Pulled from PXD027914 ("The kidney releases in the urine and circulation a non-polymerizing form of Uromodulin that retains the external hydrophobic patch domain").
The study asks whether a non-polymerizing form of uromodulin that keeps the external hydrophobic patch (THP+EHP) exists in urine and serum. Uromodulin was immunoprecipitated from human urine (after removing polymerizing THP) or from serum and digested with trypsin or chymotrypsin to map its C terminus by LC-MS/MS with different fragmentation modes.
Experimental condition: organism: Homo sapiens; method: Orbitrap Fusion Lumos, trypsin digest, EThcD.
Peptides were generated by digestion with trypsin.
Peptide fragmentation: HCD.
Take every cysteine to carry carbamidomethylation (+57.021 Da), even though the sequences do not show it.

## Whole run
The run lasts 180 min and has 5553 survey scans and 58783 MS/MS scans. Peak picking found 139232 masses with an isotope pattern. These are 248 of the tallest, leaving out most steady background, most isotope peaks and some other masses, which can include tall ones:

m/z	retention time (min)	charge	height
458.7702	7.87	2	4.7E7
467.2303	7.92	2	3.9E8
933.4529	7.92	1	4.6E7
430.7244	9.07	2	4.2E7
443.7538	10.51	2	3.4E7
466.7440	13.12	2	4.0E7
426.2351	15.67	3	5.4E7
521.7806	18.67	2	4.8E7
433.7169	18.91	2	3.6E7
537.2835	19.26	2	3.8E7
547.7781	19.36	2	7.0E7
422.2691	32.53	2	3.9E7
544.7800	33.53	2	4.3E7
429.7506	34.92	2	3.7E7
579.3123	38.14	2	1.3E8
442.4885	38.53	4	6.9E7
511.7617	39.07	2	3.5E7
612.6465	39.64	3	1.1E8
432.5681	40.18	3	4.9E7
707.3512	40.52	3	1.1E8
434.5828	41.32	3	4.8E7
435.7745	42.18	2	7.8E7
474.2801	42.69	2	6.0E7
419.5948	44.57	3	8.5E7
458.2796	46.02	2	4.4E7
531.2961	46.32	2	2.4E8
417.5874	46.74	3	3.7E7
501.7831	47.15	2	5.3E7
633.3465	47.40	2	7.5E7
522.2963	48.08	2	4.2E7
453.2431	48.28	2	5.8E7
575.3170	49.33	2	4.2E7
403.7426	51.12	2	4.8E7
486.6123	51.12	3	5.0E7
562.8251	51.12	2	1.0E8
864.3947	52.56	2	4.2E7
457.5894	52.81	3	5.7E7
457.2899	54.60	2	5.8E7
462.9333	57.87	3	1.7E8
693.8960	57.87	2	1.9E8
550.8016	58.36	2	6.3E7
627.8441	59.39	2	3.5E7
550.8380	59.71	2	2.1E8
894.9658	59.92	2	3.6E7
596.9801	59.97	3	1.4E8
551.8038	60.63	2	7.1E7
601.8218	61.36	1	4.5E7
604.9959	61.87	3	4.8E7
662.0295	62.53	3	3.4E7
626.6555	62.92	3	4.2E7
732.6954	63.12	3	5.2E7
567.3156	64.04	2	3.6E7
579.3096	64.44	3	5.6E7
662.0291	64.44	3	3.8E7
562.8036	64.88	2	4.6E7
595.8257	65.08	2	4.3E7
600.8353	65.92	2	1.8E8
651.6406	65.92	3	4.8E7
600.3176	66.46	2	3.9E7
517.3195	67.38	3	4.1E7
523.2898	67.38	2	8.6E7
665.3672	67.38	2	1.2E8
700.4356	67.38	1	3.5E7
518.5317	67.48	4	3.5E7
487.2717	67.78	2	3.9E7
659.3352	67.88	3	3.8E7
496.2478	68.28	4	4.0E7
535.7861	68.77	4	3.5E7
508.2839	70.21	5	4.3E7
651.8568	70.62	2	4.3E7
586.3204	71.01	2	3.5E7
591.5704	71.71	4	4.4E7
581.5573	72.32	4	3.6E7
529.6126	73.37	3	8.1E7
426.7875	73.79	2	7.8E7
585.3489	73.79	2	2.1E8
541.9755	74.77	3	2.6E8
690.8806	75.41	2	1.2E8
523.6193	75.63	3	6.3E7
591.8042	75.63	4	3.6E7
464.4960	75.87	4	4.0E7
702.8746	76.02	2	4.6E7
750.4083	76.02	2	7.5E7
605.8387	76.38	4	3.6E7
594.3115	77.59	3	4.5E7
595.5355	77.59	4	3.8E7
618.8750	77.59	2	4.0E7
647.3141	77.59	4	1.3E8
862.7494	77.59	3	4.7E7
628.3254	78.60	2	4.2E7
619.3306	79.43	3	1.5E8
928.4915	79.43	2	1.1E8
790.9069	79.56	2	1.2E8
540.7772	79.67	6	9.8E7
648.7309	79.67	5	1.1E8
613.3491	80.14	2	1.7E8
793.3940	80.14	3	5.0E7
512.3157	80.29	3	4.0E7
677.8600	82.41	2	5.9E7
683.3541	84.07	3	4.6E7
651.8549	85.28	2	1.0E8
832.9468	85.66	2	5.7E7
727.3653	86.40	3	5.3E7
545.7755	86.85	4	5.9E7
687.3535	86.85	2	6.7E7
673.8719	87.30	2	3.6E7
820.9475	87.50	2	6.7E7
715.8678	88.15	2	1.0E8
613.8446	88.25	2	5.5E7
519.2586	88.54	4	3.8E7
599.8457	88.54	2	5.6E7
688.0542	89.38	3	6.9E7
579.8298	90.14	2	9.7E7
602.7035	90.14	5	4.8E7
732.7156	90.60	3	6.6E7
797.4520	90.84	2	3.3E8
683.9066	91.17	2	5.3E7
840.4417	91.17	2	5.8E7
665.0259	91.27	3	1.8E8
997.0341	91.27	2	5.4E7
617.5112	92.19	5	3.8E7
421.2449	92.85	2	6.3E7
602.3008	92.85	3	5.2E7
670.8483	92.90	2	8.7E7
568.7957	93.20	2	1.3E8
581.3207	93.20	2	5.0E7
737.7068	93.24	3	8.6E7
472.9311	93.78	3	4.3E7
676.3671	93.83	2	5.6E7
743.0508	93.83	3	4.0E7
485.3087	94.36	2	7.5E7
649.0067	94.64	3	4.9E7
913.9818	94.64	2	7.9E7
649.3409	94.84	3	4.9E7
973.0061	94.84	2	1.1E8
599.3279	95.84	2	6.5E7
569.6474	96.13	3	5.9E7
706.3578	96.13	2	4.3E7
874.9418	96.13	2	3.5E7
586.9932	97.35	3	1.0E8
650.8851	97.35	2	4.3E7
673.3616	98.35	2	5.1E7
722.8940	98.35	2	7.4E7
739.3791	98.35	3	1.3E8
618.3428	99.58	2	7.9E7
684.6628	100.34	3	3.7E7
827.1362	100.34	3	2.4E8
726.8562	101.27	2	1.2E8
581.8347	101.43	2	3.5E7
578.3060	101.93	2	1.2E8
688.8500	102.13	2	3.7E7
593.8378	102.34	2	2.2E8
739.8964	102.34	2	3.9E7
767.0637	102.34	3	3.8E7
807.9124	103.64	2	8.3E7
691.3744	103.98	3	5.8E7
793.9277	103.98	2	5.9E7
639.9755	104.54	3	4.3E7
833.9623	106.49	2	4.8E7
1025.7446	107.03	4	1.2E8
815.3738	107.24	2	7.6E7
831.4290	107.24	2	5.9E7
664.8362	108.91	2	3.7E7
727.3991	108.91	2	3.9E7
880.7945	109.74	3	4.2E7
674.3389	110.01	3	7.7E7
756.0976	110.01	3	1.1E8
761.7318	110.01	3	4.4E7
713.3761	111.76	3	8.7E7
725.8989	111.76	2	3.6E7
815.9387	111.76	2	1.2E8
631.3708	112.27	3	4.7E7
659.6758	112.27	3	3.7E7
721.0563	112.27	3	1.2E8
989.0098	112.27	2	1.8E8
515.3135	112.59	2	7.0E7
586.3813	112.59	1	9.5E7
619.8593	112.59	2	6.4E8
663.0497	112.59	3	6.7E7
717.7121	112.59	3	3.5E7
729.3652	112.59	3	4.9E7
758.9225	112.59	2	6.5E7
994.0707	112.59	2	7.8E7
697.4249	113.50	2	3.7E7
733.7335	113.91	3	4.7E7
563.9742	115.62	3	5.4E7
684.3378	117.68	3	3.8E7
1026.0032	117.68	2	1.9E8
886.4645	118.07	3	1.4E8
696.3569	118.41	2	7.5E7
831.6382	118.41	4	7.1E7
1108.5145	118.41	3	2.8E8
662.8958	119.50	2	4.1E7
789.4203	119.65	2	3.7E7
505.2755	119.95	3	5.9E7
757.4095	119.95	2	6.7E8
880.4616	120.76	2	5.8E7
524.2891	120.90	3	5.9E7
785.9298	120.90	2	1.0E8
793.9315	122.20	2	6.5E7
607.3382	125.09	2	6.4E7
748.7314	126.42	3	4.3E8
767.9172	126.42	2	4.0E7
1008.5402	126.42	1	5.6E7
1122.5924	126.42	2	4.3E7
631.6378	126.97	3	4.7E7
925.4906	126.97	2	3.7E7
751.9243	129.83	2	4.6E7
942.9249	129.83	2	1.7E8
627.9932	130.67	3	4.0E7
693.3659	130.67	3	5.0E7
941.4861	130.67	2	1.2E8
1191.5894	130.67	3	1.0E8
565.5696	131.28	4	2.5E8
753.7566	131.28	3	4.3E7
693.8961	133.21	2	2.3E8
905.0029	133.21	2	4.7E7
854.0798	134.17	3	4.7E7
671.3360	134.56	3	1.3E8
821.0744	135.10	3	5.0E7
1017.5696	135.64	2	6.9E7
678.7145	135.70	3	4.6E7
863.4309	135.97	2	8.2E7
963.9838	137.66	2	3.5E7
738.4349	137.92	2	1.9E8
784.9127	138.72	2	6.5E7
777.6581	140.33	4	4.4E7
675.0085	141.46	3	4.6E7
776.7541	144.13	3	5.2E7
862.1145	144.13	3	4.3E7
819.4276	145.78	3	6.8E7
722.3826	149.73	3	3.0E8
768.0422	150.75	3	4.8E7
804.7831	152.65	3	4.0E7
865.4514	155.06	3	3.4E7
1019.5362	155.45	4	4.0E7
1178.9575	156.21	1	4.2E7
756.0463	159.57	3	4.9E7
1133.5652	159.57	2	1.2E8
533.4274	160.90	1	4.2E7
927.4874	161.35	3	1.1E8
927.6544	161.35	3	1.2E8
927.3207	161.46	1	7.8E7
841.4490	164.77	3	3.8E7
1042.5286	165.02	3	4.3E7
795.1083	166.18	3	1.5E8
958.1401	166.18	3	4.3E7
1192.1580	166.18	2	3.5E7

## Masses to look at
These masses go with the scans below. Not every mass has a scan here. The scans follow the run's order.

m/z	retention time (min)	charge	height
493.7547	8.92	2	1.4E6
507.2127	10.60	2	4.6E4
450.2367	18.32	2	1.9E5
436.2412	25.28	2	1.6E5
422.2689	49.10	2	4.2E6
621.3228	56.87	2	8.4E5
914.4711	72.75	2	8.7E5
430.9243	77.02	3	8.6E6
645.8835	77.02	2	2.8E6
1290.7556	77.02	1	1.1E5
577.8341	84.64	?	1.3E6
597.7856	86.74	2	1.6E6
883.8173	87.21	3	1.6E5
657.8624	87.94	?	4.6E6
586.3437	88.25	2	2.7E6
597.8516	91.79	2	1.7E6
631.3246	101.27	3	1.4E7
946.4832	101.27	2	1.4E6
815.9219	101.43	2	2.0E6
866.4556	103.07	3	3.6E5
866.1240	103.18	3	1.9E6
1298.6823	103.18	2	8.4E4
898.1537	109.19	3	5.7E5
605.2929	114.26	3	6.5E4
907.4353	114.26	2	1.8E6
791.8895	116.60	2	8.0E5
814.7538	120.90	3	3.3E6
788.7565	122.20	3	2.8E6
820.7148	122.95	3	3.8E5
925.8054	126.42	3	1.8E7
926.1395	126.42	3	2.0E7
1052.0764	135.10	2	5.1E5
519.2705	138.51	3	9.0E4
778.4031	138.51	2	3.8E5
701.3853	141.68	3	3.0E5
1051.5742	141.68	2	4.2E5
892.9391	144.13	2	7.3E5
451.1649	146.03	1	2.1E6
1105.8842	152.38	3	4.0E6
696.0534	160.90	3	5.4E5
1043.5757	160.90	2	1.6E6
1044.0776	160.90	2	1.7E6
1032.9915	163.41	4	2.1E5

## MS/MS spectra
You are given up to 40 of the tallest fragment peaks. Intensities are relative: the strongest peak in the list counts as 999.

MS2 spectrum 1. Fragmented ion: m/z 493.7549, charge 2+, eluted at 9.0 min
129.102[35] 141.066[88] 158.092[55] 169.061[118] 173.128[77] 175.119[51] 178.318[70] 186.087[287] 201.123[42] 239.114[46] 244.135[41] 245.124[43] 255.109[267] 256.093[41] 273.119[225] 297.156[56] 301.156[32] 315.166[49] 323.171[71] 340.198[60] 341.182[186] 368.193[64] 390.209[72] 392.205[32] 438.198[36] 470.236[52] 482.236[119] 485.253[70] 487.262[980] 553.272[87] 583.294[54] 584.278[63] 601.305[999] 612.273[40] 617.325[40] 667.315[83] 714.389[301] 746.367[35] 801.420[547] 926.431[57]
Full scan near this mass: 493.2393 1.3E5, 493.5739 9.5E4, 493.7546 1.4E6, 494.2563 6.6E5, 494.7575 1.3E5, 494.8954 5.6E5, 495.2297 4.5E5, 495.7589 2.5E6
Assigned peaks: a2+ at 158.092 | b2-NH3+ at 169.061 | internal-SI-CO at 173.128 | y1+ at 175.119 | b2+ at 186.087 | internal-SI at 201.123 | y5++ at 244.135 | a3+ at 245.124 | b3-H2O+ at 255.109 | b3-NH3+ at 256.093 | b3+ at 273.119 | internal-NSI-H2O at 297.156 | y6++ at 301.156 | internal-NSI at 315.166 | b4-H2O+ at 368.193 | y4+ at 390.209 | y8-H2O++ at 392.205 | y5-NH3+ at 470.236 | b5-H2O+ at 482.236 | y5+ at 487.262 | y6-H2O+ at 583.294 | y6-NH3+ at 584.278 | y6+ at 601.305 | y7+ at 714.389 | y8+ at 801.420
Potential peptides:
- ANSINPGGTR | 0.99

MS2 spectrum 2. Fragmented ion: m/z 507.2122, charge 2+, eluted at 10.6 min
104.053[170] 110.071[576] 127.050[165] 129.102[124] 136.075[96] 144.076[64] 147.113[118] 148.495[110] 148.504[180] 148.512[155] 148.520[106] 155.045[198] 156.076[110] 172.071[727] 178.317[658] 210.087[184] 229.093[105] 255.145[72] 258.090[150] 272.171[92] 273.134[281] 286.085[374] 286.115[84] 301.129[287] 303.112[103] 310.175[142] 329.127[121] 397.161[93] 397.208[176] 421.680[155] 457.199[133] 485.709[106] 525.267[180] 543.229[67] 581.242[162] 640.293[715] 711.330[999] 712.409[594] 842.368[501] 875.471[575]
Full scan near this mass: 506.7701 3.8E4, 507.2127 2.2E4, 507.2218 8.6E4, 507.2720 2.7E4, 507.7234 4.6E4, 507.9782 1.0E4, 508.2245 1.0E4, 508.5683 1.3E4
Assigned peaks: immonium H at 110.071 | a2+ at 144.076 | y1+ at 156.076 | b2+ at 172.071 | b3+ at 229.093 | b4+ at 286.115 | y9++ at 421.680 | y10++ at 457.199 | y6+ at 581.242
Potential peptides:
- [+43.0058]-GAGGFGHSGSH | 0.70

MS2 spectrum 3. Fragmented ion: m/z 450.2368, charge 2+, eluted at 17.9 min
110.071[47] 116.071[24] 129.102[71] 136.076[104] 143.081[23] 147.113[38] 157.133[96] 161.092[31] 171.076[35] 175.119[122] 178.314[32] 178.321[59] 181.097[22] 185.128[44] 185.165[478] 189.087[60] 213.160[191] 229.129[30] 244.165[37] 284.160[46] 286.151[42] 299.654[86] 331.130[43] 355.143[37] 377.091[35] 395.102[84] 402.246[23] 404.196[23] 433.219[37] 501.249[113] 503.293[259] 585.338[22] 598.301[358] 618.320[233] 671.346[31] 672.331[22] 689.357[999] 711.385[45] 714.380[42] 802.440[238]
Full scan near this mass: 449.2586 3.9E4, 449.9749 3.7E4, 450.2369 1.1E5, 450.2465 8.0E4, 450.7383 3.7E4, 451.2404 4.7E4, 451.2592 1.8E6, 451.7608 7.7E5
Assigned peaks: y1-H2O+ at 129.102 | y1+ at 147.113 | a2+ at 161.092 | b2-H2O+ at 171.076 | b2+ at 189.087 | y2+ at 244.165 | b3-H2O+ at 284.160 | y5++ at 299.654 | y3+ at 404.196 | y4+ at 501.249 | y5+ at 598.301 | y6+ at 711.385
Potential peptides:
- STLPPCPK | 0.99

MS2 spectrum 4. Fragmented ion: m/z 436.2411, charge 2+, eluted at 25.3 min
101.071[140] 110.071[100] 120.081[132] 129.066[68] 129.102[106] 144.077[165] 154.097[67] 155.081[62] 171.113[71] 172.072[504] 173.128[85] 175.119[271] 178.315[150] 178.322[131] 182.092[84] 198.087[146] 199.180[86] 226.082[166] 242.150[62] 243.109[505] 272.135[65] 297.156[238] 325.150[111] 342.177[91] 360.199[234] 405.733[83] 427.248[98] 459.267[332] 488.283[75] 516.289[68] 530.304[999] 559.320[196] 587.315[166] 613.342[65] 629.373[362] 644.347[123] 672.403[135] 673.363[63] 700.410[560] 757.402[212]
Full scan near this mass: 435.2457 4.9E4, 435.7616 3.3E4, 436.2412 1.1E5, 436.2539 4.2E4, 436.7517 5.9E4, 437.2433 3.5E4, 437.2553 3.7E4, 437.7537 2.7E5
Assigned peaks: immonium Q at 101.071 | a1+ at 144.077 | internal-AV at 171.113 | b1+ at 172.072 | y1+ at 175.119 | b2-NH3+ at 226.082 | internal-AVA at 242.150 | b2+ at 243.109 | y2-NH3+ at 272.135 | b3-NH3+ at 325.150 | b3+ at 342.177 | y3+ at 360.199 | y4+ at 459.267 | y5+ at 530.304 | y6+ at 629.373 | y7+ at 700.410
Potential peptides:
- [+43.0058]-QAVAVANR | 0.85

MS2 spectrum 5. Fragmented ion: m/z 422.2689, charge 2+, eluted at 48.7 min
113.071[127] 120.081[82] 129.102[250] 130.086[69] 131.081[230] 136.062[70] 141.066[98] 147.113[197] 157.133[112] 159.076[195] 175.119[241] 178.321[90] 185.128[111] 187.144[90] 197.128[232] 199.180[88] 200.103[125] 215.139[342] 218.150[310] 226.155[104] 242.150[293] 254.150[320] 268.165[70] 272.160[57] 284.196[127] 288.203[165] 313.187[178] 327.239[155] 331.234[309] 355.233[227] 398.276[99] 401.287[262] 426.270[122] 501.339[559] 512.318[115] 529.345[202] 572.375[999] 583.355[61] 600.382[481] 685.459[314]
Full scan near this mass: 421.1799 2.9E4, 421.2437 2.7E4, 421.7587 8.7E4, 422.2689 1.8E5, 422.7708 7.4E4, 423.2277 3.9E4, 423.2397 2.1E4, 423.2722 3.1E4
Assigned peaks: y1-H2O+ at 129.102 | y1-NH3+ at 130.086 | a2+ at 131.081 | b2-H2O+ at 141.066 | y1+ at 147.113 | internal-IA-CO at 157.133 | b2+ at 159.076 | internal-IA at 185.128 | internal-TI-CO at 187.144 | internal-TI-H2O at 197.128 | internal-TI at 215.139 | y2+ at 218.150 | internal-IAG at 242.150 | b3-H2O+ at 254.150 | b3+ at 272.160 | internal-GIL at 284.196 | y3+ at 331.234 | internal-IAGI at 355.233 | y5+ at 501.339 | y6+ at 572.375 | y7+ at 685.459
Potential peptides:
- GTIAGILAK | 0.95

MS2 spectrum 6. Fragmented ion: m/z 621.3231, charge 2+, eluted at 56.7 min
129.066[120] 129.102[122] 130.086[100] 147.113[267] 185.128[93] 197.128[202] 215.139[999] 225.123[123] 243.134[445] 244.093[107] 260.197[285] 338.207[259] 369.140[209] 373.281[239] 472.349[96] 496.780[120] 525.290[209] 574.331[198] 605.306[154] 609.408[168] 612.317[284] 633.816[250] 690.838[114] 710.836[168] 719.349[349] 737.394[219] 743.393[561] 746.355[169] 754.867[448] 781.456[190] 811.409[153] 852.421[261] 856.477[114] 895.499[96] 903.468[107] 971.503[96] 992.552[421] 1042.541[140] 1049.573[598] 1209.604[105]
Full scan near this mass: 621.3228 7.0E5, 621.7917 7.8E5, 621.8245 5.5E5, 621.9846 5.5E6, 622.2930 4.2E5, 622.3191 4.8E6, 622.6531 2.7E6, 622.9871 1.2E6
Assigned peaks: y1-H2O+ at 129.102 | y1-NH3+ at 130.086 | y1+ at 147.113 | y2+ at 260.197 | b4-NH3+ at 369.140 | precursor-H2O++ at 612.317 | y7+ at 743.393 | y8+ at 856.477 | y9+ at 971.503 | y10+ at 1042.541
Potential peptides:
- QAADLPDAAELK | 0.99
Likely interfering peptide: GADFDYSAAAVR (2+), giving b2+ at 129.066 | b3+ at 244.093 | y6+ at 574.331 | y7+ at 737.394 | y8+ at 852.421

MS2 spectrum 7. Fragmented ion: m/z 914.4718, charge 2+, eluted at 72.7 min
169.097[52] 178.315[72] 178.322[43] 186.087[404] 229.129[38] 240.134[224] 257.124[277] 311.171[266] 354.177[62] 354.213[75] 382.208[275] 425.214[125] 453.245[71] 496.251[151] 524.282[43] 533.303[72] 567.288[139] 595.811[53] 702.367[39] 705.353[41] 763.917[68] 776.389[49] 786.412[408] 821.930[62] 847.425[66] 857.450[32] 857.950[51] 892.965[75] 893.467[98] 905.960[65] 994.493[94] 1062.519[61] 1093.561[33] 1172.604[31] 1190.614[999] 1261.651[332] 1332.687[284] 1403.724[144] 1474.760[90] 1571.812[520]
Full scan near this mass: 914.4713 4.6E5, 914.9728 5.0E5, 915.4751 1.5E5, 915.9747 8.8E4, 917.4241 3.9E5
Assigned peaks: y13++ at 763.917 | precursor-NH3++ at 905.960 | y10+ at 1172.604
Potential peptides:
- WDRTPLQEQESIIGR | 0.45
- WDRTPLQEQESILGR | 0.15
- PAAGQAALVARDPSFSNR | 0.15

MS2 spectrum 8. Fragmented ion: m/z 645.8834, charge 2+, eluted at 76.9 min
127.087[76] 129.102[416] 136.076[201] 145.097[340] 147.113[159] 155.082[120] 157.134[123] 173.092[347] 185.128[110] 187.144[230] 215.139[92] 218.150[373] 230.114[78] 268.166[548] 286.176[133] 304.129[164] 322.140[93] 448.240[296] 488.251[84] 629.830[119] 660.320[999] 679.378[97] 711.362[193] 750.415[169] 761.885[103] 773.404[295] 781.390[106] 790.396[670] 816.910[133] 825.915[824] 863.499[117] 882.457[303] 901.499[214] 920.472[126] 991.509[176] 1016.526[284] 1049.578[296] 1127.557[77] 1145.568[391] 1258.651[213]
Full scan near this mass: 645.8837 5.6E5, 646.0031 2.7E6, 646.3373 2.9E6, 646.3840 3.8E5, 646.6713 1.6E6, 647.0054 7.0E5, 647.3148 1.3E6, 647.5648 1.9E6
Assigned peaks: y1-H2O+ at 129.102 | immonium Y at 136.076 | y1+ at 147.113 | y2+ at 218.150 | y7+ at 679.378 | y8+ at 750.415 | y9+ at 863.499 | y10+ at 1049.578
Potential peptides:
- KIWLAGLGAYAK | 0.90
Likely interfering peptide: ATLAGTYLEDKLPDTEAK (3+), giving b2+ at 173.092 | b3+ at 286.176 | y4+ at 448.240 | y6+ at 660.320 | y7+ at 773.404 | y8+ at 901.499 | b9+ at 920.472 | y9+ at 1016.526 | y10+ at 1145.568 | y11+ at 1258.651

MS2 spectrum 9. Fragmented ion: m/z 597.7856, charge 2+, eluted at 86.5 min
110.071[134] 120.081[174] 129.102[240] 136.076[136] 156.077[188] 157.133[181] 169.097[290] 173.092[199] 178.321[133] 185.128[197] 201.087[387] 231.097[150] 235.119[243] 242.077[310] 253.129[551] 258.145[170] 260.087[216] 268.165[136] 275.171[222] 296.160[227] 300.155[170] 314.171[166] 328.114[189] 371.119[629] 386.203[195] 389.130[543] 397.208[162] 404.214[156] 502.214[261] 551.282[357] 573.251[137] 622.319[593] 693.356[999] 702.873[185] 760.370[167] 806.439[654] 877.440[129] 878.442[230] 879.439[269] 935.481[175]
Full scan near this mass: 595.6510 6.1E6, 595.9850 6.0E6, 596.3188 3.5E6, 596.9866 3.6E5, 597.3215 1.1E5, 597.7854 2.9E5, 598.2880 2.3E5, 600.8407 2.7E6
Assigned peaks: immonium F at 120.081 | y1-H2O+ at 129.102 | internal-LA-CO at 157.133 | internal-LA at 185.128 | internal-TE at 231.097 | b2-H2O+ at 242.077 | y2-NH3+ at 258.145 | b2+ at 260.087 | y2+ at 275.171 | internal-ELA-H2O at 296.160 | internal-ELA at 314.171 | b3-H2O+ at 371.119 | y3-H2O+ at 386.203 | b3+ at 389.130 | y3+ at 404.214 | b4+ at 502.214 | y4+ at 551.282 | b5+ at 573.251 | y5+ at 622.319 | y6+ at 693.356 | y7+ at 806.439 | y8+ at 935.481
Potential peptides:
- [+43.0058]-DTELAAFEQK | 0.85

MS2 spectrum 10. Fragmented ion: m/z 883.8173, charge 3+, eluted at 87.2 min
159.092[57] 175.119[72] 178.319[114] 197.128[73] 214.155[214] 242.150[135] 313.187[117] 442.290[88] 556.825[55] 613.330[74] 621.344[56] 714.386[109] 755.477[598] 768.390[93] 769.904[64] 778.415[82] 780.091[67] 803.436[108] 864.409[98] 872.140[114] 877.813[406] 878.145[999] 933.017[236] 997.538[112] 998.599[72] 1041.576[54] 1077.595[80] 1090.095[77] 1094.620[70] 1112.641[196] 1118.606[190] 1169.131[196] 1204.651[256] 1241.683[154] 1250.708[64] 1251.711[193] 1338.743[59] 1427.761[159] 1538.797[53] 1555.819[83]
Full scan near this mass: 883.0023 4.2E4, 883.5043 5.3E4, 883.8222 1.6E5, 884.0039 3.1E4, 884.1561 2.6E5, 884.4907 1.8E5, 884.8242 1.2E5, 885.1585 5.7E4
Assigned peaks: immonium W at 159.092 | y1+ at 175.119 | a2+ at 214.155 | b2+ at 242.150 | b3+ at 313.187 | y8++ at 442.290 | y10++ at 556.825 | y11++ at 621.344 | y12++ at 714.386 | y7+ at 755.477 | b8-NH3+ at 768.390 | y13-NH3++ at 769.904 | y13++ at 778.415 | y22+++ at 803.436 | precursor-H2O+++ at 877.813 | precursor-NH3+++ at 878.145 | y16++ at 933.017 | y17++ at 997.538 | y9+ at 998.599 | b11-NH3+ at 1077.595 | y19++ at 1090.095 | b11+ at 1094.620 | y10+ at 1112.641 | y20++ at 1118.606 | y21++ at 1169.131 | y22++ at 1204.651 | y11+ at 1241.683 | y12+ at 1427.761 | y13-NH3+ at 1538.797 | y13+ at 1555.819
Potential peptides:
- QLATGGKEPLVQWENDKPTVVALR | 0.99

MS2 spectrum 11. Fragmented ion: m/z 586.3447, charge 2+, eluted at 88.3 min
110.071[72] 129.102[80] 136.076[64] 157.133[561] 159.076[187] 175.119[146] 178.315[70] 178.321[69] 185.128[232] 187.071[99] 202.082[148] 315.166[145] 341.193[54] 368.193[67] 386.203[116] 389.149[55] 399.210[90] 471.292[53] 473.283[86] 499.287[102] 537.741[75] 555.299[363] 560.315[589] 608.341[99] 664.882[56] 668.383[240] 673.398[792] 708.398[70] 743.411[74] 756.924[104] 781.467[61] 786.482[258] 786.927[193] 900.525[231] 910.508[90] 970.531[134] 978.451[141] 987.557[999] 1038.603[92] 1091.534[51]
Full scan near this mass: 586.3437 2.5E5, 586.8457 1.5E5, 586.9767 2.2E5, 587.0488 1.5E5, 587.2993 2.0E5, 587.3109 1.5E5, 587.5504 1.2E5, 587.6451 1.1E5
Assigned peaks: a2+ at 157.133 | y1+ at 175.119 | b2+ at 185.128 | internal-SN at 202.082 | internal-ISN at 315.166 | b4-H2O+ at 368.193 | b4+ at 386.203 | a5+ at 471.292 | y4+ at 473.283 | b5+ at 499.287 | y5+ at 560.315 | y6+ at 673.398 | y7+ at 786.482 | y8+ at 900.525 | y9-NH3+ at 970.531 | y9+ at 987.557
Potential peptides:
- AISNLLSNALR | 0.85

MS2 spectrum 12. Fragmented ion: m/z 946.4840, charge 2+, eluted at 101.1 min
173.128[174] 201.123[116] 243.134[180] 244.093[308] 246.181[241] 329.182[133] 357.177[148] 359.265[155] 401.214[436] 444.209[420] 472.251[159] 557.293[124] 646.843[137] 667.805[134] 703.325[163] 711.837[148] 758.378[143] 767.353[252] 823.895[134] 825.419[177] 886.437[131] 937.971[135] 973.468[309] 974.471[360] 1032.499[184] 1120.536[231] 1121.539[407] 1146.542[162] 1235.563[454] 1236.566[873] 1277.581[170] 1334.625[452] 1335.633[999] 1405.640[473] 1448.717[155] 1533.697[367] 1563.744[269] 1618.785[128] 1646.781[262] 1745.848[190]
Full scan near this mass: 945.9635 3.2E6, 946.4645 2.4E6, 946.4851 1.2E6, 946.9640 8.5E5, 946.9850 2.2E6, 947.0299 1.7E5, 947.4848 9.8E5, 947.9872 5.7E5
Assigned peaks: b2+ at 243.134 | y2+ at 246.181 | y3+ at 359.265 | y11++ at 646.843 | b11++ at 667.805 | b12++ at 703.325 | b13++ at 767.353 | b14++ at 823.895 | y14++ at 825.419 | b7-NH3+ at 886.437 | precursor-NH3++ at 937.971 | b8+ at 1032.499 | b9+ at 1146.542 | b10+ at 1277.581 | b12+ at 1405.640 | b13+ at 1533.697 | a14+ at 1618.785 | b14+ at 1646.781 | b15+ at 1745.848
Potential peptides:
- IELEDRFENMGAQLVK | 0.99

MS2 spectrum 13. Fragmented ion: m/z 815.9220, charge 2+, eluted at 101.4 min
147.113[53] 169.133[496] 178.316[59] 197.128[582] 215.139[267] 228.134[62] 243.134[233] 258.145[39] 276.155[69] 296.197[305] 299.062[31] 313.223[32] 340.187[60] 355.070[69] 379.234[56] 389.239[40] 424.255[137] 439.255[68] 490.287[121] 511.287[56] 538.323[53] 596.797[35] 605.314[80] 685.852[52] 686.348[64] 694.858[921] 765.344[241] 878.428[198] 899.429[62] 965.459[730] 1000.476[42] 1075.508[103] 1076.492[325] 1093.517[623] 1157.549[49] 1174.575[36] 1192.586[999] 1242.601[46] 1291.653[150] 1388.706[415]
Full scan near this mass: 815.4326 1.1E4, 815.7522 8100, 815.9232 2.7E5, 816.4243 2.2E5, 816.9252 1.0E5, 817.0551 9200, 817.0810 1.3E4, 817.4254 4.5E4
Assigned peaks: y1+ at 147.113 | internal-PV-CO at 169.133 | internal-PV at 197.128 | a2+ at 215.139 | internal-VQ at 228.134 | b2+ at 243.134 | y2-H2O+ at 258.145 | y2+ at 276.155 | internal-PVV at 296.197 | b3+ at 340.187 | y3+ at 389.239 | internal-PVVQ at 424.255 | b4+ at 439.255 | y4+ at 490.287 | internal-PVVQS at 511.287 | b5+ at 538.323 | y10++ at 596.797 | y5+ at 605.314 | y12-H2O++ at 685.852 | y12-NH3++ at 686.348 | y12++ at 694.858 | y6+ at 765.344 | y7+ at 878.428 | y8+ at 965.459 | y9-H2O+ at 1075.508 | y9-NH3+ at 1076.492 | y9+ at 1093.517 | y10-H2O+ at 1174.575 | y10+ at 1192.586 | b11+ at 1242.601 | y11+ at 1291.653 | y12+ at 1388.706
Potential peptides:
- LEPVVQSLCDTLEK | 0.99

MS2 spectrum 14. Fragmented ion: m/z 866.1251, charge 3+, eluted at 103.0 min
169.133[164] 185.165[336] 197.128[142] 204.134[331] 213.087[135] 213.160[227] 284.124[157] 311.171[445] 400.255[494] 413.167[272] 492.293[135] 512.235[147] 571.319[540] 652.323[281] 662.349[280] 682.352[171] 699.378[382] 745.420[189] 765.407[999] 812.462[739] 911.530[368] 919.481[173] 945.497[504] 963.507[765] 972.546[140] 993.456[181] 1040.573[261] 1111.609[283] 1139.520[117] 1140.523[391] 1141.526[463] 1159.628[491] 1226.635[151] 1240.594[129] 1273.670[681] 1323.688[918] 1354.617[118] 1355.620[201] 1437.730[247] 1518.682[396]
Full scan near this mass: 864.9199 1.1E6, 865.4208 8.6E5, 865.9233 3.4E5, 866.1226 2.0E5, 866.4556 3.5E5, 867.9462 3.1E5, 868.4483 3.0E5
Assigned peaks: internal-PV-CO at 169.133 | internal-VL-CO at 185.165 | internal-PV at 197.128 | y2+ at 204.134 | internal-PD at 213.087 | internal-VL at 213.160 | internal-PDA at 284.124 | internal-PVN at 311.171 | y4+ at 400.255 | internal-PDAE at 413.167 | b5+ at 492.293 | internal-PDAEV at 512.235 | y6+ at 571.319 | b6+ at 652.323 | y13++ at 662.349 | y7-NH3+ at 682.352 | y7+ at 699.378 | b7+ at 765.407 | y8+ at 812.462 | y9+ at 911.530 | b9-H2O+ at 945.497 | b9+ at 963.507 | y10+ at 1040.573 | y11+ at 1111.609 | b11+ at 1159.628 | y12+ at 1226.635 | b12+ at 1273.670 | y13+ at 1323.688 | y14+ at 1437.730
Potential peptides:
- VALHACLPTPVNPDAEVLQGNPVGK | 0.99

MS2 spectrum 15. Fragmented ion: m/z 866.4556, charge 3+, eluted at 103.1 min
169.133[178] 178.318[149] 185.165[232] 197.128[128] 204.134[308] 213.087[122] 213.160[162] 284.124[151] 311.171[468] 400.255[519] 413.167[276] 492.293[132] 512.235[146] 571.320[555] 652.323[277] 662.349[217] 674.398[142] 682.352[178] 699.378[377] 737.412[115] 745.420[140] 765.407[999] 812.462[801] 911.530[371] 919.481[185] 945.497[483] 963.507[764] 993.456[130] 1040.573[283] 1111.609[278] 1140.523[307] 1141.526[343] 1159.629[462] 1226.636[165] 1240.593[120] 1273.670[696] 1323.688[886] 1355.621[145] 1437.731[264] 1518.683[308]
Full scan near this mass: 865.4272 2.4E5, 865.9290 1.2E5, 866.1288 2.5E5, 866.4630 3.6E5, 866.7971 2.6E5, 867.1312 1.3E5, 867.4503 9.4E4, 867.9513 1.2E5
Assigned peaks: internal-PV-CO at 169.133 | internal-VL-CO at 185.165 | internal-PV at 197.128 | y2+ at 204.134 | internal-PD at 213.087 | internal-VL at 213.160 | internal-PDA at 284.124 | internal-PVN at 311.171 | y4+ at 400.255 | internal-PDAE at 413.167 | b5+ at 492.293 | internal-PDAEV at 512.235 | y6+ at 571.320 | b6+ at 652.323 | y13++ at 662.349 | y7-NH3+ at 682.352 | y7+ at 699.378 | a7+ at 737.412 | b7+ at 765.407 | y8+ at 812.462 | y9+ at 911.530 | b9-H2O+ at 945.497 | b9+ at 963.507 | y10+ at 1040.573 | y11+ at 1111.609 | b11+ at 1159.629 | y12+ at 1226.636 | b12+ at 1273.670 | y13+ at 1323.688 | y14+ at 1437.731
Potential peptides:
- VALHACLPTPVNPDAEVLQGNPVGK at M+1 | 0.99

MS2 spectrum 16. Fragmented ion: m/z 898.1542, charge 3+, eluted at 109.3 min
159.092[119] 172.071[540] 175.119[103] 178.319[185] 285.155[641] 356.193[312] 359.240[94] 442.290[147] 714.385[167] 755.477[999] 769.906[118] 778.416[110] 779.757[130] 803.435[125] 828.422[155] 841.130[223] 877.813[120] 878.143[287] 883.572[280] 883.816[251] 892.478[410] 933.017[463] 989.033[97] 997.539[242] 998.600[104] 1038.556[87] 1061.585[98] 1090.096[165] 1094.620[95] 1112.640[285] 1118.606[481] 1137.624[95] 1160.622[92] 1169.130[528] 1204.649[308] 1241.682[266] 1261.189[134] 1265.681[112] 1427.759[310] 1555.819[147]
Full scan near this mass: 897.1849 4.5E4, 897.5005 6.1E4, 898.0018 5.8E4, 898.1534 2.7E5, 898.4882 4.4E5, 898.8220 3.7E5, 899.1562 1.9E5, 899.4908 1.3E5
Compared with scan 10, the neutral mass is about 43.01 Da heavier. Shared peaks include scan 10's y13++, y16++, y17++, y19++, y20++, y21++, y22++ and y22+++. Moved by the same mass: that scan's b2+ to 285.155, b3+ to 356.193, b11+ to 1137.624.
Assigned peaks: immonium W at 159.092 | b1+ at 172.071 | y1+ at 175.119 | b2+ at 285.155 | b3+ at 356.193 | y3+ at 359.240 | y8++ at 442.290 | y12++ at 714.385 | y7+ at 755.477 | y13-NH3++ at 769.906 | y13++ at 778.416 | y21+++ at 779.757 | y22+++ at 803.435 | b8+ at 828.422 | y23+++ at 841.130 | y8+ at 883.572 | precursor-NH3+++ at 892.478 | y16++ at 933.017 | y17-NH3++ at 989.033 | y17++ at 997.539 | y9+ at 998.600 | b10+ at 1038.556 | y18++ at 1061.585 | y19++ at 1090.096 | y10+ at 1112.640 | y20++ at 1118.606 | b11+ at 1137.624 | y21-NH3++ at 1160.622 | y21++ at 1169.130 | y22++ at 1204.649 | y11+ at 1241.682 | y23++ at 1261.189 | b12+ at 1265.681 | y12+ at 1427.759 | y13+ at 1555.819
Potential peptides:
- [+43.0058]-QLATGGKEPLVQWENDKPTVVALR | 0.90

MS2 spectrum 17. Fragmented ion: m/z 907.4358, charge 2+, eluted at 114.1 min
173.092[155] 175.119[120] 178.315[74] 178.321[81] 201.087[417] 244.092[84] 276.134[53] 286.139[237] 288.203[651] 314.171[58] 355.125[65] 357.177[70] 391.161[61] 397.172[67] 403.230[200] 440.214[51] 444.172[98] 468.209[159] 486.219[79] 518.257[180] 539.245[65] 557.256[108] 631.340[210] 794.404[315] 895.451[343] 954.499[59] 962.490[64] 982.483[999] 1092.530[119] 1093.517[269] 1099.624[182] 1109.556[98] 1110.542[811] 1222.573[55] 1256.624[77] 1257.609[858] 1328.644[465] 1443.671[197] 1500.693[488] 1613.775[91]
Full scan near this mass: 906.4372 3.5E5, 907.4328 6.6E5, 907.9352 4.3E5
Assigned peaks: a2+ at 173.092 | y1+ at 175.119 | b2+ at 201.087 | internal-GDA at 244.092 | internal-FQ at 276.134 | internal-IGD at 286.139 | y2+ at 288.203 | b3+ at 314.171 | internal-IGDA at 357.177 | internal-GDAF at 391.161 | y3+ at 403.230 | b5-H2O+ at 468.209 | b5+ at 486.219 | y4+ at 518.257 | b6-H2O+ at 539.245 | b6+ at 557.256 | y5+ at 631.340 | y6+ at 794.404 | y7+ at 895.451 | y8+ at 982.483 | y9-H2O+ at 1092.530 | y9-NH3+ at 1093.517 | y9+ at 1110.542 | y10+ at 1257.609 | y11+ at 1328.644 | y12+ at 1443.671 | y13+ at 1500.693 | y14+ at 1613.775
Potential peptides:
- AEIGDAFQSTYIDDLR | 0.90
- AELGDAFQSTYIDDLR | 0.10
The sequence fits with Ile and with Leu.

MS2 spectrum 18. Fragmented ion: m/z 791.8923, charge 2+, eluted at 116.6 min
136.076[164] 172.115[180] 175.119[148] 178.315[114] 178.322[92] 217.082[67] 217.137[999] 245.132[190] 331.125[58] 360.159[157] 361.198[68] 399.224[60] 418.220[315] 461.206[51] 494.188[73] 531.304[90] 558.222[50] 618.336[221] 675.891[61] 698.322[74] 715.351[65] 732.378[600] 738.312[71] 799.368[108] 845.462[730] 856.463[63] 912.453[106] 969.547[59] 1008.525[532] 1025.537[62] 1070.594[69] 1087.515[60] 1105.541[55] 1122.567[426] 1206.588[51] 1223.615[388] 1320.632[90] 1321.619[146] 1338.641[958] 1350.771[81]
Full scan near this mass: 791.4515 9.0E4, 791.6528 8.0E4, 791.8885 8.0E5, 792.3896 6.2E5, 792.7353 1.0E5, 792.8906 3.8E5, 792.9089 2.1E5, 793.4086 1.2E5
Assigned peaks: immonium Y at 136.076 | y1+ at 175.119 | internal-DT at 217.082 | a2+ at 217.137 | b2+ at 245.132 | internal-DTN at 331.125 | b3+ at 360.159 | y2+ at 361.198 | y3+ at 418.220 | b4+ at 461.206 | internal-DTNY at 494.188 | y4+ at 531.304 | b5-NH3+ at 558.222 | y5+ at 618.336 | y6-NH3+ at 715.351 | y6+ at 732.378 | b6+ at 738.312 | y7+ at 845.462 | y8+ at 1008.525 | y9-NH3+ at 1105.541 | y9+ at 1122.567 | y10-NH3+ at 1206.588 | y10+ at 1223.615 | y11-H2O+ at 1320.632 | y11-NH3+ at 1321.619 | y11+ at 1338.641
Potential peptides:
- MIDTNYLNSIGWR | 0.99

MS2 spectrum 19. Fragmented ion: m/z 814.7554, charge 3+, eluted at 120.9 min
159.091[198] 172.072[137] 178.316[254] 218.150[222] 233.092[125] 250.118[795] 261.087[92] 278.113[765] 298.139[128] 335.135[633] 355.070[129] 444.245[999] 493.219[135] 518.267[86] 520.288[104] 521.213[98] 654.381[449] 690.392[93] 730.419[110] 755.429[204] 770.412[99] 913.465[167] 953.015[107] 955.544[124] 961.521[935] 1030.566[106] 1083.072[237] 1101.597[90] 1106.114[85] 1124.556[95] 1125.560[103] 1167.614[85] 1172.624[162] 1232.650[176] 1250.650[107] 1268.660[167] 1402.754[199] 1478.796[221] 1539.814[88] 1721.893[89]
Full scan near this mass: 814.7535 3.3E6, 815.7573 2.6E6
Assigned peaks: immonium W at 159.091 | y2+ at 218.150 | a2+ at 250.118 | b2-NH3+ at 261.087 | b2+ at 278.113 | internal-PEA at 298.139 | b3+ at 335.135 | y4+ at 444.245 | a4+ at 493.219 | internal-PLATH at 520.288 | b4+ at 521.213 | y6+ at 654.381 | y7+ at 755.429 | y14++ at 770.412 | y18-NH3++ at 953.015 | y9+ at 955.544 | y18++ at 961.521 | y20++ at 1083.072 | y11+ at 1232.650 | y13+ at 1402.754 | y14+ at 1539.814
Potential peptides:
- NYGWPLATHGINYSLTPIPEAK | 0.99

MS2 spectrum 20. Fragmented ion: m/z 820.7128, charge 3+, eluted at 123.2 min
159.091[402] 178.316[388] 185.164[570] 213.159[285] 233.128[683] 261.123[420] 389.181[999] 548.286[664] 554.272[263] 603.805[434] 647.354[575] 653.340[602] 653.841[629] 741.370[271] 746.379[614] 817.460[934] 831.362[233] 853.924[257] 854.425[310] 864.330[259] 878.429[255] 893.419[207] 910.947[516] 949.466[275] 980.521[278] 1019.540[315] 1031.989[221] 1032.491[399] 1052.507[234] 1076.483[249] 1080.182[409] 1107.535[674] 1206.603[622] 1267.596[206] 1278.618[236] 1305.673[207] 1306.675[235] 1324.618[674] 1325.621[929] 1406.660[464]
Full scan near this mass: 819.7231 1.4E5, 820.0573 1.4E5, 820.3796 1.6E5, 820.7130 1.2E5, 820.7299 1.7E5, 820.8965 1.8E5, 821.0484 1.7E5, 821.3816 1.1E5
Assigned peaks: y4+ at 548.286 | y5+ at 647.354 | y7+ at 817.460 | y8+ at 980.521 | y11+ at 1267.596 | y12+ at 1324.618 | y12+ isotope at 1325.621 | y13-NH3+ at 1406.660
Potential peptides:
- EAMEANGLGYVGGDDYGLVCLQK at M+1 | 0.85
- EAMEAN[+0.9840]GLGYVGGDDYGLVCLQK | 0.05
Deamidation and a 13C precursor both add about 1 Da.

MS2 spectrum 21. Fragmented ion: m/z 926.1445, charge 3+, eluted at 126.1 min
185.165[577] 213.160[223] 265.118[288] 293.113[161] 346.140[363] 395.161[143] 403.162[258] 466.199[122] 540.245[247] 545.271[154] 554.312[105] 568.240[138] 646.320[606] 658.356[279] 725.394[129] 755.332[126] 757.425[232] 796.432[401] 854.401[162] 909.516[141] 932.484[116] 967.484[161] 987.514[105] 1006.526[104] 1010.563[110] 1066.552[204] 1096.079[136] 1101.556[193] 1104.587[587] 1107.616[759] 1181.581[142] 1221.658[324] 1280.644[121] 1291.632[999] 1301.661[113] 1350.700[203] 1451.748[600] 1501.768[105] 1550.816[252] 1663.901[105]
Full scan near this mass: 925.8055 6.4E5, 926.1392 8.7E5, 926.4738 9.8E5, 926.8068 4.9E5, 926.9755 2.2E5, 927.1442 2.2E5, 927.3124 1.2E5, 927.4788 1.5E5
Assigned peaks: internal-LV-CO at 185.165 | internal-LV at 213.160 | a2+ at 265.118 | b2+ at 293.113 | b3-H2O+ at 346.140 | b4-H2O+ at 403.162 | a5+ at 540.245 | internal-PVGGSF at 545.271 | y10++ at 554.312 | b5+ at 568.240 | y6+ at 725.394 | y7+ at 796.432 | y8+ at 909.516 | y19++ at 1006.526 | y9+ at 1010.563 | y21-NH3++ at 1096.079 | y21++ at 1104.587 | y10+ at 1107.616 | y11+ at 1221.658 | y12+ at 1350.700 | y13+ at 1451.748 | y14+ at 1550.816 | y15+ at 1663.901
Potential peptides:
- EYAGFPVGGSFLVTENPTIAEQHLAK at M+1 | 0.60
- EYAGFPVGGSFLVTENPTLAEQHLAK at M+1 | 0.30
The sequence fits with Ile and with Leu.

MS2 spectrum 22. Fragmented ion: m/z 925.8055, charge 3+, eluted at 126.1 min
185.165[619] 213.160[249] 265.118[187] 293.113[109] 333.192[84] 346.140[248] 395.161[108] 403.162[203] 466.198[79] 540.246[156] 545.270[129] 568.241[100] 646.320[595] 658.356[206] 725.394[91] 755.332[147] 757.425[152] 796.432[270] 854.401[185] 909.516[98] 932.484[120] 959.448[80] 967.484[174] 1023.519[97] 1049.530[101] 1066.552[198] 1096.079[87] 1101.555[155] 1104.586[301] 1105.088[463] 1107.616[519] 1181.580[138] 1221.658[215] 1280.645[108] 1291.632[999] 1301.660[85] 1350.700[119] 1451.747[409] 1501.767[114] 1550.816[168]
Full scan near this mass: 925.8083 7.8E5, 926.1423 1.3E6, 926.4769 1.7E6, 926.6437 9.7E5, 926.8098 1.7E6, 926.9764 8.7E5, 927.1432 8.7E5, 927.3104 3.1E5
Assigned peaks: a2+ at 265.118 | b2+ at 293.113 | b3-H2O+ at 346.140 | b4-H2O+ at 403.162 | a5+ at 540.246 | internal-PVGGSF at 545.270 | b5+ at 568.241 | y6+ at 725.394 | y7+ at 796.432 | y8+ at 909.516 | y21-NH3++ at 1096.079 | y21++ at 1104.586 | y21++ isotope at 1105.088 | y10+ at 1107.616 | y11+ at 1221.658 | y12+ at 1350.700 | y13+ at 1451.747 | y14+ at 1550.816
Potential peptides:
- EYAGFPVGGSFLVTENPTIAEQHLAK | 0.45
- EYAGFPVGGSFLVTENPTLAEQHLAK | 0.45
The sequence fits with Ile and with Leu.

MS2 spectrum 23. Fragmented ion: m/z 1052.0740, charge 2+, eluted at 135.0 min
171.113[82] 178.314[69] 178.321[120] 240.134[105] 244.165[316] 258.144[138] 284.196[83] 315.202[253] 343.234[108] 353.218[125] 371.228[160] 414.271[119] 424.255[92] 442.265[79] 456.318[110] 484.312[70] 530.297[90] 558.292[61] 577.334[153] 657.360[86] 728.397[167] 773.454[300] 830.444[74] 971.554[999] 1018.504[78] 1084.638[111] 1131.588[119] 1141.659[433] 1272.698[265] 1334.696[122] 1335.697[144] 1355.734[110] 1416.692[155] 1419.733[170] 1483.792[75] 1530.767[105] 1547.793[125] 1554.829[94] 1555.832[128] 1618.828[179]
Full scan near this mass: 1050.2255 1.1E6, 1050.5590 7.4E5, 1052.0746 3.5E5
Assigned peaks: b2+ at 171.113 | b3-H2O+ at 240.134 | y2+ at 244.165 | b3+ at 258.144 | y3+ at 315.202 | a4+ at 343.234 | b4-H2O+ at 353.218 | b4+ at 371.228 | y4+ at 414.271 | a5+ at 456.318 | b5+ at 484.312 | internal-PVYVA at 530.297 | internal-PTPVY at 558.292 | y5+ at 577.334 | internal-PTPVYV at 657.360 | y7+ at 773.454 | b8+ at 830.444 | y9+ at 971.554 | b10+ at 1018.504 | y10+ at 1084.638 | b11+ at 1131.588 | y11+ at 1141.659 | y12+ at 1272.698 | y13-CH4SO+ at 1355.734 | y13+ at 1419.733 | y14-CH4SO+ at 1483.792 | y14-NH3+ at 1530.767 | y14+ at 1547.793 | y15-CH4SO+ at 1554.829 | y15-CH4SO+ isotope at 1555.832 | y15+ at 1618.828
Potential peptides:
- LGSLLAQM[+15.9949]MGLPTPVYVAPK at M+1 | 0.99

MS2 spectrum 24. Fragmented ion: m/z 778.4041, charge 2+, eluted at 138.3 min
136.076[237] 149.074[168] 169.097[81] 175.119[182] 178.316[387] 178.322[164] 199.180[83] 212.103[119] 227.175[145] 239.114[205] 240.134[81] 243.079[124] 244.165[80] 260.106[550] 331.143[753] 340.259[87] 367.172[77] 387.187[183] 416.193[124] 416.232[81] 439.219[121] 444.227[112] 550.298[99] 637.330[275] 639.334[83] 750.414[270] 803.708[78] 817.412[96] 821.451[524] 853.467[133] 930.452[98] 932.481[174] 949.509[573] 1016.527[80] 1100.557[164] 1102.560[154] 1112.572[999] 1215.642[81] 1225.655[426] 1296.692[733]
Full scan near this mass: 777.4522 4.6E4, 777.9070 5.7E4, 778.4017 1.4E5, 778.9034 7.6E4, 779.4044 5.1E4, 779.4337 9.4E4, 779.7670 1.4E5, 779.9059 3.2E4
Assigned peaks: immonium Y at 136.076 | y1+ at 175.119 | b2-NH3+ at 243.079 | b2+ at 260.106 | b3+ at 331.143 | a4+ at 416.232 | b4+ at 444.227 | y4+ at 550.298 | y5+ at 637.330 | y6+ at 750.414 | y7+ at 821.451 | y8-NH3+ at 932.481 | y8+ at 949.509 | y9+ at 1112.572 | y10+ at 1225.655 | y11+ at 1296.692
Potential peptides:
- MQALYQALSFIDR | 0.99
Likely interfering peptide: THQFAEDAGPMAHAVRPDSFIEISNFYTLTVYEK (5+), giving b2+ at 239.114 | b3+ at 367.172 | y3+ at 439.219 | y5+ at 639.334 | y7+ at 853.467 | y8+ at 1016.527

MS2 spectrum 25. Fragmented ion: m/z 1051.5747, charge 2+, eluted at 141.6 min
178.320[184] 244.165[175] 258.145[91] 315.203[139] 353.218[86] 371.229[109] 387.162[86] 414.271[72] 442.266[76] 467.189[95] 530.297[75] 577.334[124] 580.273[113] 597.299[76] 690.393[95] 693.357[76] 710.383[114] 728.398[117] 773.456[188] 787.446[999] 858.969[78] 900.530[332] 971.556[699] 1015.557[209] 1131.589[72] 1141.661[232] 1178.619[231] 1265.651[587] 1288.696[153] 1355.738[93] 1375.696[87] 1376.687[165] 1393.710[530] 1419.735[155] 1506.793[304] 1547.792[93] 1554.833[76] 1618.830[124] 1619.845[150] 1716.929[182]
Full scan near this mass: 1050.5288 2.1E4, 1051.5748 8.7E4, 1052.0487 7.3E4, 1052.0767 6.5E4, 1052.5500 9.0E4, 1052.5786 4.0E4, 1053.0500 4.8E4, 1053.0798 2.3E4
Assigned peaks: y2+ at 244.165 | b3+ at 258.145 | y3+ at 315.203 | b4-H2O+ at 353.218 | b4+ at 371.229 | y4+ at 414.271 | internal-PVYVA at 530.297 | y5+ at 577.334 | y7+ at 773.456 | y9+ at 971.556 | b11+ at 1131.589 | y11+ at 1141.661 | y12+ at 1288.696 | y13-CH4SO+ at 1355.738 | y13+ at 1419.735 | y14+ at 1547.792 | y15-CH4SO+ at 1554.833 | y15+ at 1618.830 | y15+ isotope at 1619.845
Potential peptides:
- LGSLLAQMM[+15.9949]GLPTPVYVAPK | 0.98

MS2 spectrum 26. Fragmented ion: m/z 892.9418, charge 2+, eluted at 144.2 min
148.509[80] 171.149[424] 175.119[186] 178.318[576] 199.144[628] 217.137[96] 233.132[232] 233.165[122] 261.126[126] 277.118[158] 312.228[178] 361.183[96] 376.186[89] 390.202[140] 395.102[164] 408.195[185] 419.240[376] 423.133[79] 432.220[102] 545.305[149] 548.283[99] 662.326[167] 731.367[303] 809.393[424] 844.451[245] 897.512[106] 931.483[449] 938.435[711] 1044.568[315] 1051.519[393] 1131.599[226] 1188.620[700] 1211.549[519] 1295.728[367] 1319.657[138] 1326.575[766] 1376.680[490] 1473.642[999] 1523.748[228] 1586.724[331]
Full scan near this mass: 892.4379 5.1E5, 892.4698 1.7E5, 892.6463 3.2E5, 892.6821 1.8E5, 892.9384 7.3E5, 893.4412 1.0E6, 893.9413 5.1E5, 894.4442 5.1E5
Assigned peaks: a2+ at 171.149 | y1+ at 175.119 | b2+ at 199.144 | internal-EF at 277.118 | b3+ at 312.228 | internal-IFD at 376.186 | internal-IEF at 390.202 | y3+ at 419.240 | internal-FDC at 423.133 | y4+ at 548.283 | y5+ at 662.326 | y6+ at 809.393 | y7+ at 938.435 | y8+ at 1051.519 | y9+ at 1211.549 | y10+ at 1326.575 | y11+ at 1473.642 | y12+ at 1586.724
Potential peptides:
- VVIFDCIEFNEPFR | 0.95
Likely interfering peptide: M[+15.9949]LFGMGSLSLGELAGER (2+), giving b2+ at 261.126 | y3+ at 361.183 | b3+ at 408.195 | y4+ at 432.220 | y5+ at 545.305 | y7+ at 731.367 | y8+ at 844.451 | y9+ at 931.483 | y10+ at 1044.568 | y11+ at 1131.599 | y12+ at 1188.620 | y13+ at 1319.657 | y14+ at 1376.680 | y15+ at 1523.748

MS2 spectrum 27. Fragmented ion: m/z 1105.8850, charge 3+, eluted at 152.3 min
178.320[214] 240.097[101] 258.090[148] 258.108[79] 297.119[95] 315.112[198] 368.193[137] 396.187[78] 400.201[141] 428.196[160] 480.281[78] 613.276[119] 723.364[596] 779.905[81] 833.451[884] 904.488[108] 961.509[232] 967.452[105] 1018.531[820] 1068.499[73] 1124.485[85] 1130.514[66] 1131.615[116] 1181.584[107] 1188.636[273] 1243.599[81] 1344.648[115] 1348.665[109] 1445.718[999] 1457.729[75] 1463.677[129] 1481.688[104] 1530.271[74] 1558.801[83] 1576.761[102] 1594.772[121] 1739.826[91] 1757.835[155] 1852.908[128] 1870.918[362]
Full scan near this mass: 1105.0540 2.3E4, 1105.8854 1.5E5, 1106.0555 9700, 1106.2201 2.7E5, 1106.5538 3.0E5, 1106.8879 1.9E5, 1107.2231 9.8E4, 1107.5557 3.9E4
Assigned peaks: -
Potential peptides: unknown

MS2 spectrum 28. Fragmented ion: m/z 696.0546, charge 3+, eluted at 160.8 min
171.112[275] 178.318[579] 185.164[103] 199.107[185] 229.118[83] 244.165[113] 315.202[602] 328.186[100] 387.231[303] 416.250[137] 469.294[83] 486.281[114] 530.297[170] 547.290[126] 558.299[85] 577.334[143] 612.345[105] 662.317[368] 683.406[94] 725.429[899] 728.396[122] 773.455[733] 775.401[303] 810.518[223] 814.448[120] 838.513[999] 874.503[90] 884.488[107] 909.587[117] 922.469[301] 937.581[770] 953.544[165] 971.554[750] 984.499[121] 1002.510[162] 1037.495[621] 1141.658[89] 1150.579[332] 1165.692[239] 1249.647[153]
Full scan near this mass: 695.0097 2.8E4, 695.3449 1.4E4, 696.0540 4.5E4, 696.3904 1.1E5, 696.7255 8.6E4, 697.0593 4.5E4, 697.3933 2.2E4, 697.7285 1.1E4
Compared with scan 25, the neutral mass is about 15.99 Da lighter. Shared peaks include scan 25's y2+, y3+, y5+, y7+, y9+ and y11+.
Assigned peaks: b2+ at 171.112 | y2+ at 244.165 | y3+ at 315.202 | y7++ at 387.231 | y9++ at 486.281 | internal-PVYVA at 530.297 | y5+ at 577.334 | b7+ at 683.406 | y7+ at 773.455 | b8+ at 814.448 | y8+ at 874.503 | y9-H2O+ at 953.544 | y9+ at 971.554 | b10-H2O+ at 984.499 | b10+ at 1002.510 | y11+ at 1141.658
Potential peptides:
- LGSLLAQMMGLPTPVYVAPK | 0.99
Likely interfering peptide: LRDIGGLIVIDFIDMTPAK (3+), giving y4+ at 416.250 | y5+ at 547.290 | b6+ at 612.345 | y6+ at 662.317 | b7+ at 725.429 | y7+ at 775.401 | b8+ at 838.513 | y8+ at 922.469 | b9+ at 937.581 | y9+ at 1037.495 | y10+ at 1150.579 | b11+ at 1165.692 | y11+ at 1249.647

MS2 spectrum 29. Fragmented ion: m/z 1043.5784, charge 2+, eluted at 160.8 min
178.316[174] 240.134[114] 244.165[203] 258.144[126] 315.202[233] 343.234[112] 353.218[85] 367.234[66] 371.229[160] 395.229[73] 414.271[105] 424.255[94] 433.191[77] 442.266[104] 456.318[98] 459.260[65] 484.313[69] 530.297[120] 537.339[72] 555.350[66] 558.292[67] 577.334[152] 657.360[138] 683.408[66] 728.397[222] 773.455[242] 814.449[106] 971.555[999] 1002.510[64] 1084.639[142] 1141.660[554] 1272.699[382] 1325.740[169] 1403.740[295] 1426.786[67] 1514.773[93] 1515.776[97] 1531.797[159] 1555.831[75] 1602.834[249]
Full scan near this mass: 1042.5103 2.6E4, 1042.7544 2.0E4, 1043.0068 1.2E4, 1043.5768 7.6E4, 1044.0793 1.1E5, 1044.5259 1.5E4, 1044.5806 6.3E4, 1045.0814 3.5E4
Same neutral mass as scan 28, in a different charge state and at about the same time. Shared peaks include scan 28's b8+, b10+, y2+, y3+, y5+, y7+, y9+ and y11+.
Assigned peaks: b3-H2O+ at 240.134 | y2+ at 244.165 | b3+ at 258.144 | y3+ at 315.202 | a4+ at 343.234 | b4-H2O+ at 353.218 | b4+ at 371.229 | internal-PTPV at 395.229 | y4+ at 414.271 | internal-MMGL at 433.191 | a5+ at 456.318 | internal-PVYV at 459.260 | b5+ at 484.313 | internal-PVYVA at 530.297 | b6-H2O+ at 537.339 | b6+ at 555.350 | internal-PTPVY at 558.292 | y5+ at 577.334 | internal-PTPVYV at 657.360 | b7+ at 683.408 | y7+ at 773.455 | b8+ at 814.449 | y9+ at 971.555 | b10+ at 1002.510 | y10+ at 1084.639 | y11+ at 1141.660 | y12+ at 1272.699 | y13+ at 1403.740 | y14-NH3+ at 1514.773 | y14-NH3+ isotope at 1515.776 | y14+ at 1531.797 | y15+ at 1602.834
Potential peptides:
- LGSLLAQMMGLPTPVYVAPK | 0.99

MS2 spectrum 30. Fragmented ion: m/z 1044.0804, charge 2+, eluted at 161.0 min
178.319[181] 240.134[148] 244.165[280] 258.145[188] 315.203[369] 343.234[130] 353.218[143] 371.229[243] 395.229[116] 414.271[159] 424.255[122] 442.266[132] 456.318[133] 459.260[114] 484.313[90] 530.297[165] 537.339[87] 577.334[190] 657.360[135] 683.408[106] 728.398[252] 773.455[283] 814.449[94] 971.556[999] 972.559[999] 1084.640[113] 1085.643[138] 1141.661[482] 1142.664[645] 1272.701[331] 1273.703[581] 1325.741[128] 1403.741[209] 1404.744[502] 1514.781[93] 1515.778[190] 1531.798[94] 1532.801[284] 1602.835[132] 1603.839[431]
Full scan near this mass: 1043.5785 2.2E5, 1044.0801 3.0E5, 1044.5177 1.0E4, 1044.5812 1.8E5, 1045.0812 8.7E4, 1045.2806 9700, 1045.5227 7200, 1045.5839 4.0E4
Assigned peaks: b3-H2O+ at 240.134 | y2+ at 244.165 | b3+ at 258.145 | y3+ at 315.203 | a4+ at 343.234 | b4-H2O+ at 353.218 | b4+ at 371.229 | internal-PTPV at 395.229 | y4+ at 414.271 | a5+ at 456.318 | internal-PVYV at 459.260 | b5+ at 484.313 | internal-PVYVA at 530.297 | b6-H2O+ at 537.339 | y5+ at 577.334 | internal-PTPVYV at 657.360 | b7+ at 683.408 | y7+ at 773.455 | b8+ at 814.449 | y9+ at 971.556 | y9+ isotope at 972.559 | y10+ at 1084.640 | y10+ isotope at 1085.643 | y11+ at 1141.661 | y11+ isotope at 1142.664 | y12+ at 1272.701 | y12+ isotope at 1273.703 | y13+ at 1403.741 | y13+ isotope at 1404.744 | y14-NH3+ at 1514.781 | y14-NH3+ isotope at 1515.778 | y14+ at 1531.798 | y14+ isotope at 1532.801 | y15+ at 1602.835 | y15+ isotope at 1603.839
Potential peptides:
- LGSLLAQMMGLPTPVYVAPK at M+1 | 0.99

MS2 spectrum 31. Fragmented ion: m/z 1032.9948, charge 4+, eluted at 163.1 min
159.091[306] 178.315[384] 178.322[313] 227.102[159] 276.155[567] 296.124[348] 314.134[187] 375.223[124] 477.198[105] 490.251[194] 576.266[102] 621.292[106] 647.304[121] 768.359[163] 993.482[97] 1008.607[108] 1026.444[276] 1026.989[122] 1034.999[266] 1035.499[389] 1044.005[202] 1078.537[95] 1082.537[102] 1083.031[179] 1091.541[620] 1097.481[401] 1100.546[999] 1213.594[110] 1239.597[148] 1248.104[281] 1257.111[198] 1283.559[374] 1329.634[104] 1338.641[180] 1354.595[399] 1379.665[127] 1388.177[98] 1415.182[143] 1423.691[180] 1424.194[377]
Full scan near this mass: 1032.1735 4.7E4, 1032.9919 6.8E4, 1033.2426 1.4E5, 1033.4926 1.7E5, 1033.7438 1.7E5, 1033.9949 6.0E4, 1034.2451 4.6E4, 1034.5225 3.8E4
Assigned peaks: immonium W at 159.091 | internal-PE at 227.102 | y2+ at 276.155 | internal-PES-H2O at 296.124 | internal-PES at 314.134 | y3+ at 375.223 | internal-PESY at 477.198 | y4+ at 490.251 | internal-PESYV at 576.266 | y5+ at 621.292 | internal-PESYVA at 647.304 | y6+ at 768.359 | b18++ at 993.482 | y8+ at 1026.444 | b19-H2O++ at 1034.999 | b19-NH3++ at 1035.499 | b19++ at 1044.005 | b20-H2O++ at 1091.541 | y9+ at 1097.481 | b20++ at 1100.546 | b22++ at 1213.594 | b23-H2O++ at 1248.104 | b23++ at 1257.111 | y10+ at 1283.559 | b24-H2O++ at 1329.634 | b24++ at 1338.641 | y11+ at 1354.595 | b25-NH3++ at 1379.665 | b25++ at 1388.177 | b26-NH3++ at 1415.182 | b26++ at 1423.691 | b26++ isotope at 1424.194
Potential peptides:
- QLTHSTSNLSATELTHTYTLPESYVAWAEEFMDVKE | 0.90

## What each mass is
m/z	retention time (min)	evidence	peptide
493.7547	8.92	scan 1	ANSINPGGTR
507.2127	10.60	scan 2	[+43.0058]-GAGGFGHSGSH (uncertain)
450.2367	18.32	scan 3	STLPPCPK
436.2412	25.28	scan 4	[+43.0058]-QAVAVANR
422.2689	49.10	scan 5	GTIAGILAK
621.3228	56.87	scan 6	QAADLPDAAELK
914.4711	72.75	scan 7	WDRTPLQEQESIIGR (only a guess)
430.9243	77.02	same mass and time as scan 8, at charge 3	KIWLAGLGAYAK
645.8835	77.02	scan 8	KIWLAGLGAYAK
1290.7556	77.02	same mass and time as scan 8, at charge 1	KIWLAGLGAYAK
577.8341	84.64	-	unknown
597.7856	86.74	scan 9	[+43.0058]-DTELAAFEQK
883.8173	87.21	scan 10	QLATGGKEPLVQWENDKPTVVALR
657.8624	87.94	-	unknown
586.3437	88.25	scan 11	AISNLLSNALR
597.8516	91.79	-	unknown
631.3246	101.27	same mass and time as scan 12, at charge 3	IELEDRFENMGAQLVK
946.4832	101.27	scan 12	IELEDRFENMGAQLVK
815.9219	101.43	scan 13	LEPVVQSLCDTLEK
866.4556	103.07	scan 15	VALHACLPTPVNPDAEVLQGNPVGK at M+1
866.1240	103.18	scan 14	VALHACLPTPVNPDAEVLQGNPVGK
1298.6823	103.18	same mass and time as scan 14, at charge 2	VALHACLPTPVNPDAEVLQGNPVGK
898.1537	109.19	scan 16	[+43.0058]-QLATGGKEPLVQWENDKPTVVALR
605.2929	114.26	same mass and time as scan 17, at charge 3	AEIGDAFQSTYIDDLR
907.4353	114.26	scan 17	AEIGDAFQSTYIDDLR
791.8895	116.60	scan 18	MIDTNYLNSIGWR
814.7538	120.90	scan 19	NYGWPLATHGINYSLTPIPEAK
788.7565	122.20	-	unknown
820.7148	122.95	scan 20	EAMEANGLGYVGGDDYGLVCLQK at M+1
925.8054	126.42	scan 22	EYAGFPVGGSFLVTENPTIAEQHLAK (I or L uncertain)
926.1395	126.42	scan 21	EYAGFPVGGSFLVTENPTIAEQHLAK at M+1 (I or L uncertain)
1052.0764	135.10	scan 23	LGSLLAQM[+15.9949]MGLPTPVYVAPK at M+1
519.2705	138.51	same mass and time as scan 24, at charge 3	MQALYQALSFIDR
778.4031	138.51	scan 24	MQALYQALSFIDR
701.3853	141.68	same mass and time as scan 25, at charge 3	LGSLLAQMM[+15.9949]GLPTPVYVAPK
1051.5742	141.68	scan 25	LGSLLAQMM[+15.9949]GLPTPVYVAPK
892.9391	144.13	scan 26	VVIFDCIEFNEPFR
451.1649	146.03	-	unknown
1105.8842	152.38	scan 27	unknown
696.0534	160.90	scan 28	LGSLLAQMMGLPTPVYVAPK
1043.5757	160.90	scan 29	LGSLLAQMMGLPTPVYVAPK
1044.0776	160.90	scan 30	LGSLLAQMMGLPTPVYVAPK at M+1
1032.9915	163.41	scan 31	QLTHSTSNLSATELTHTYTLPESYVAWAEEFMDVKE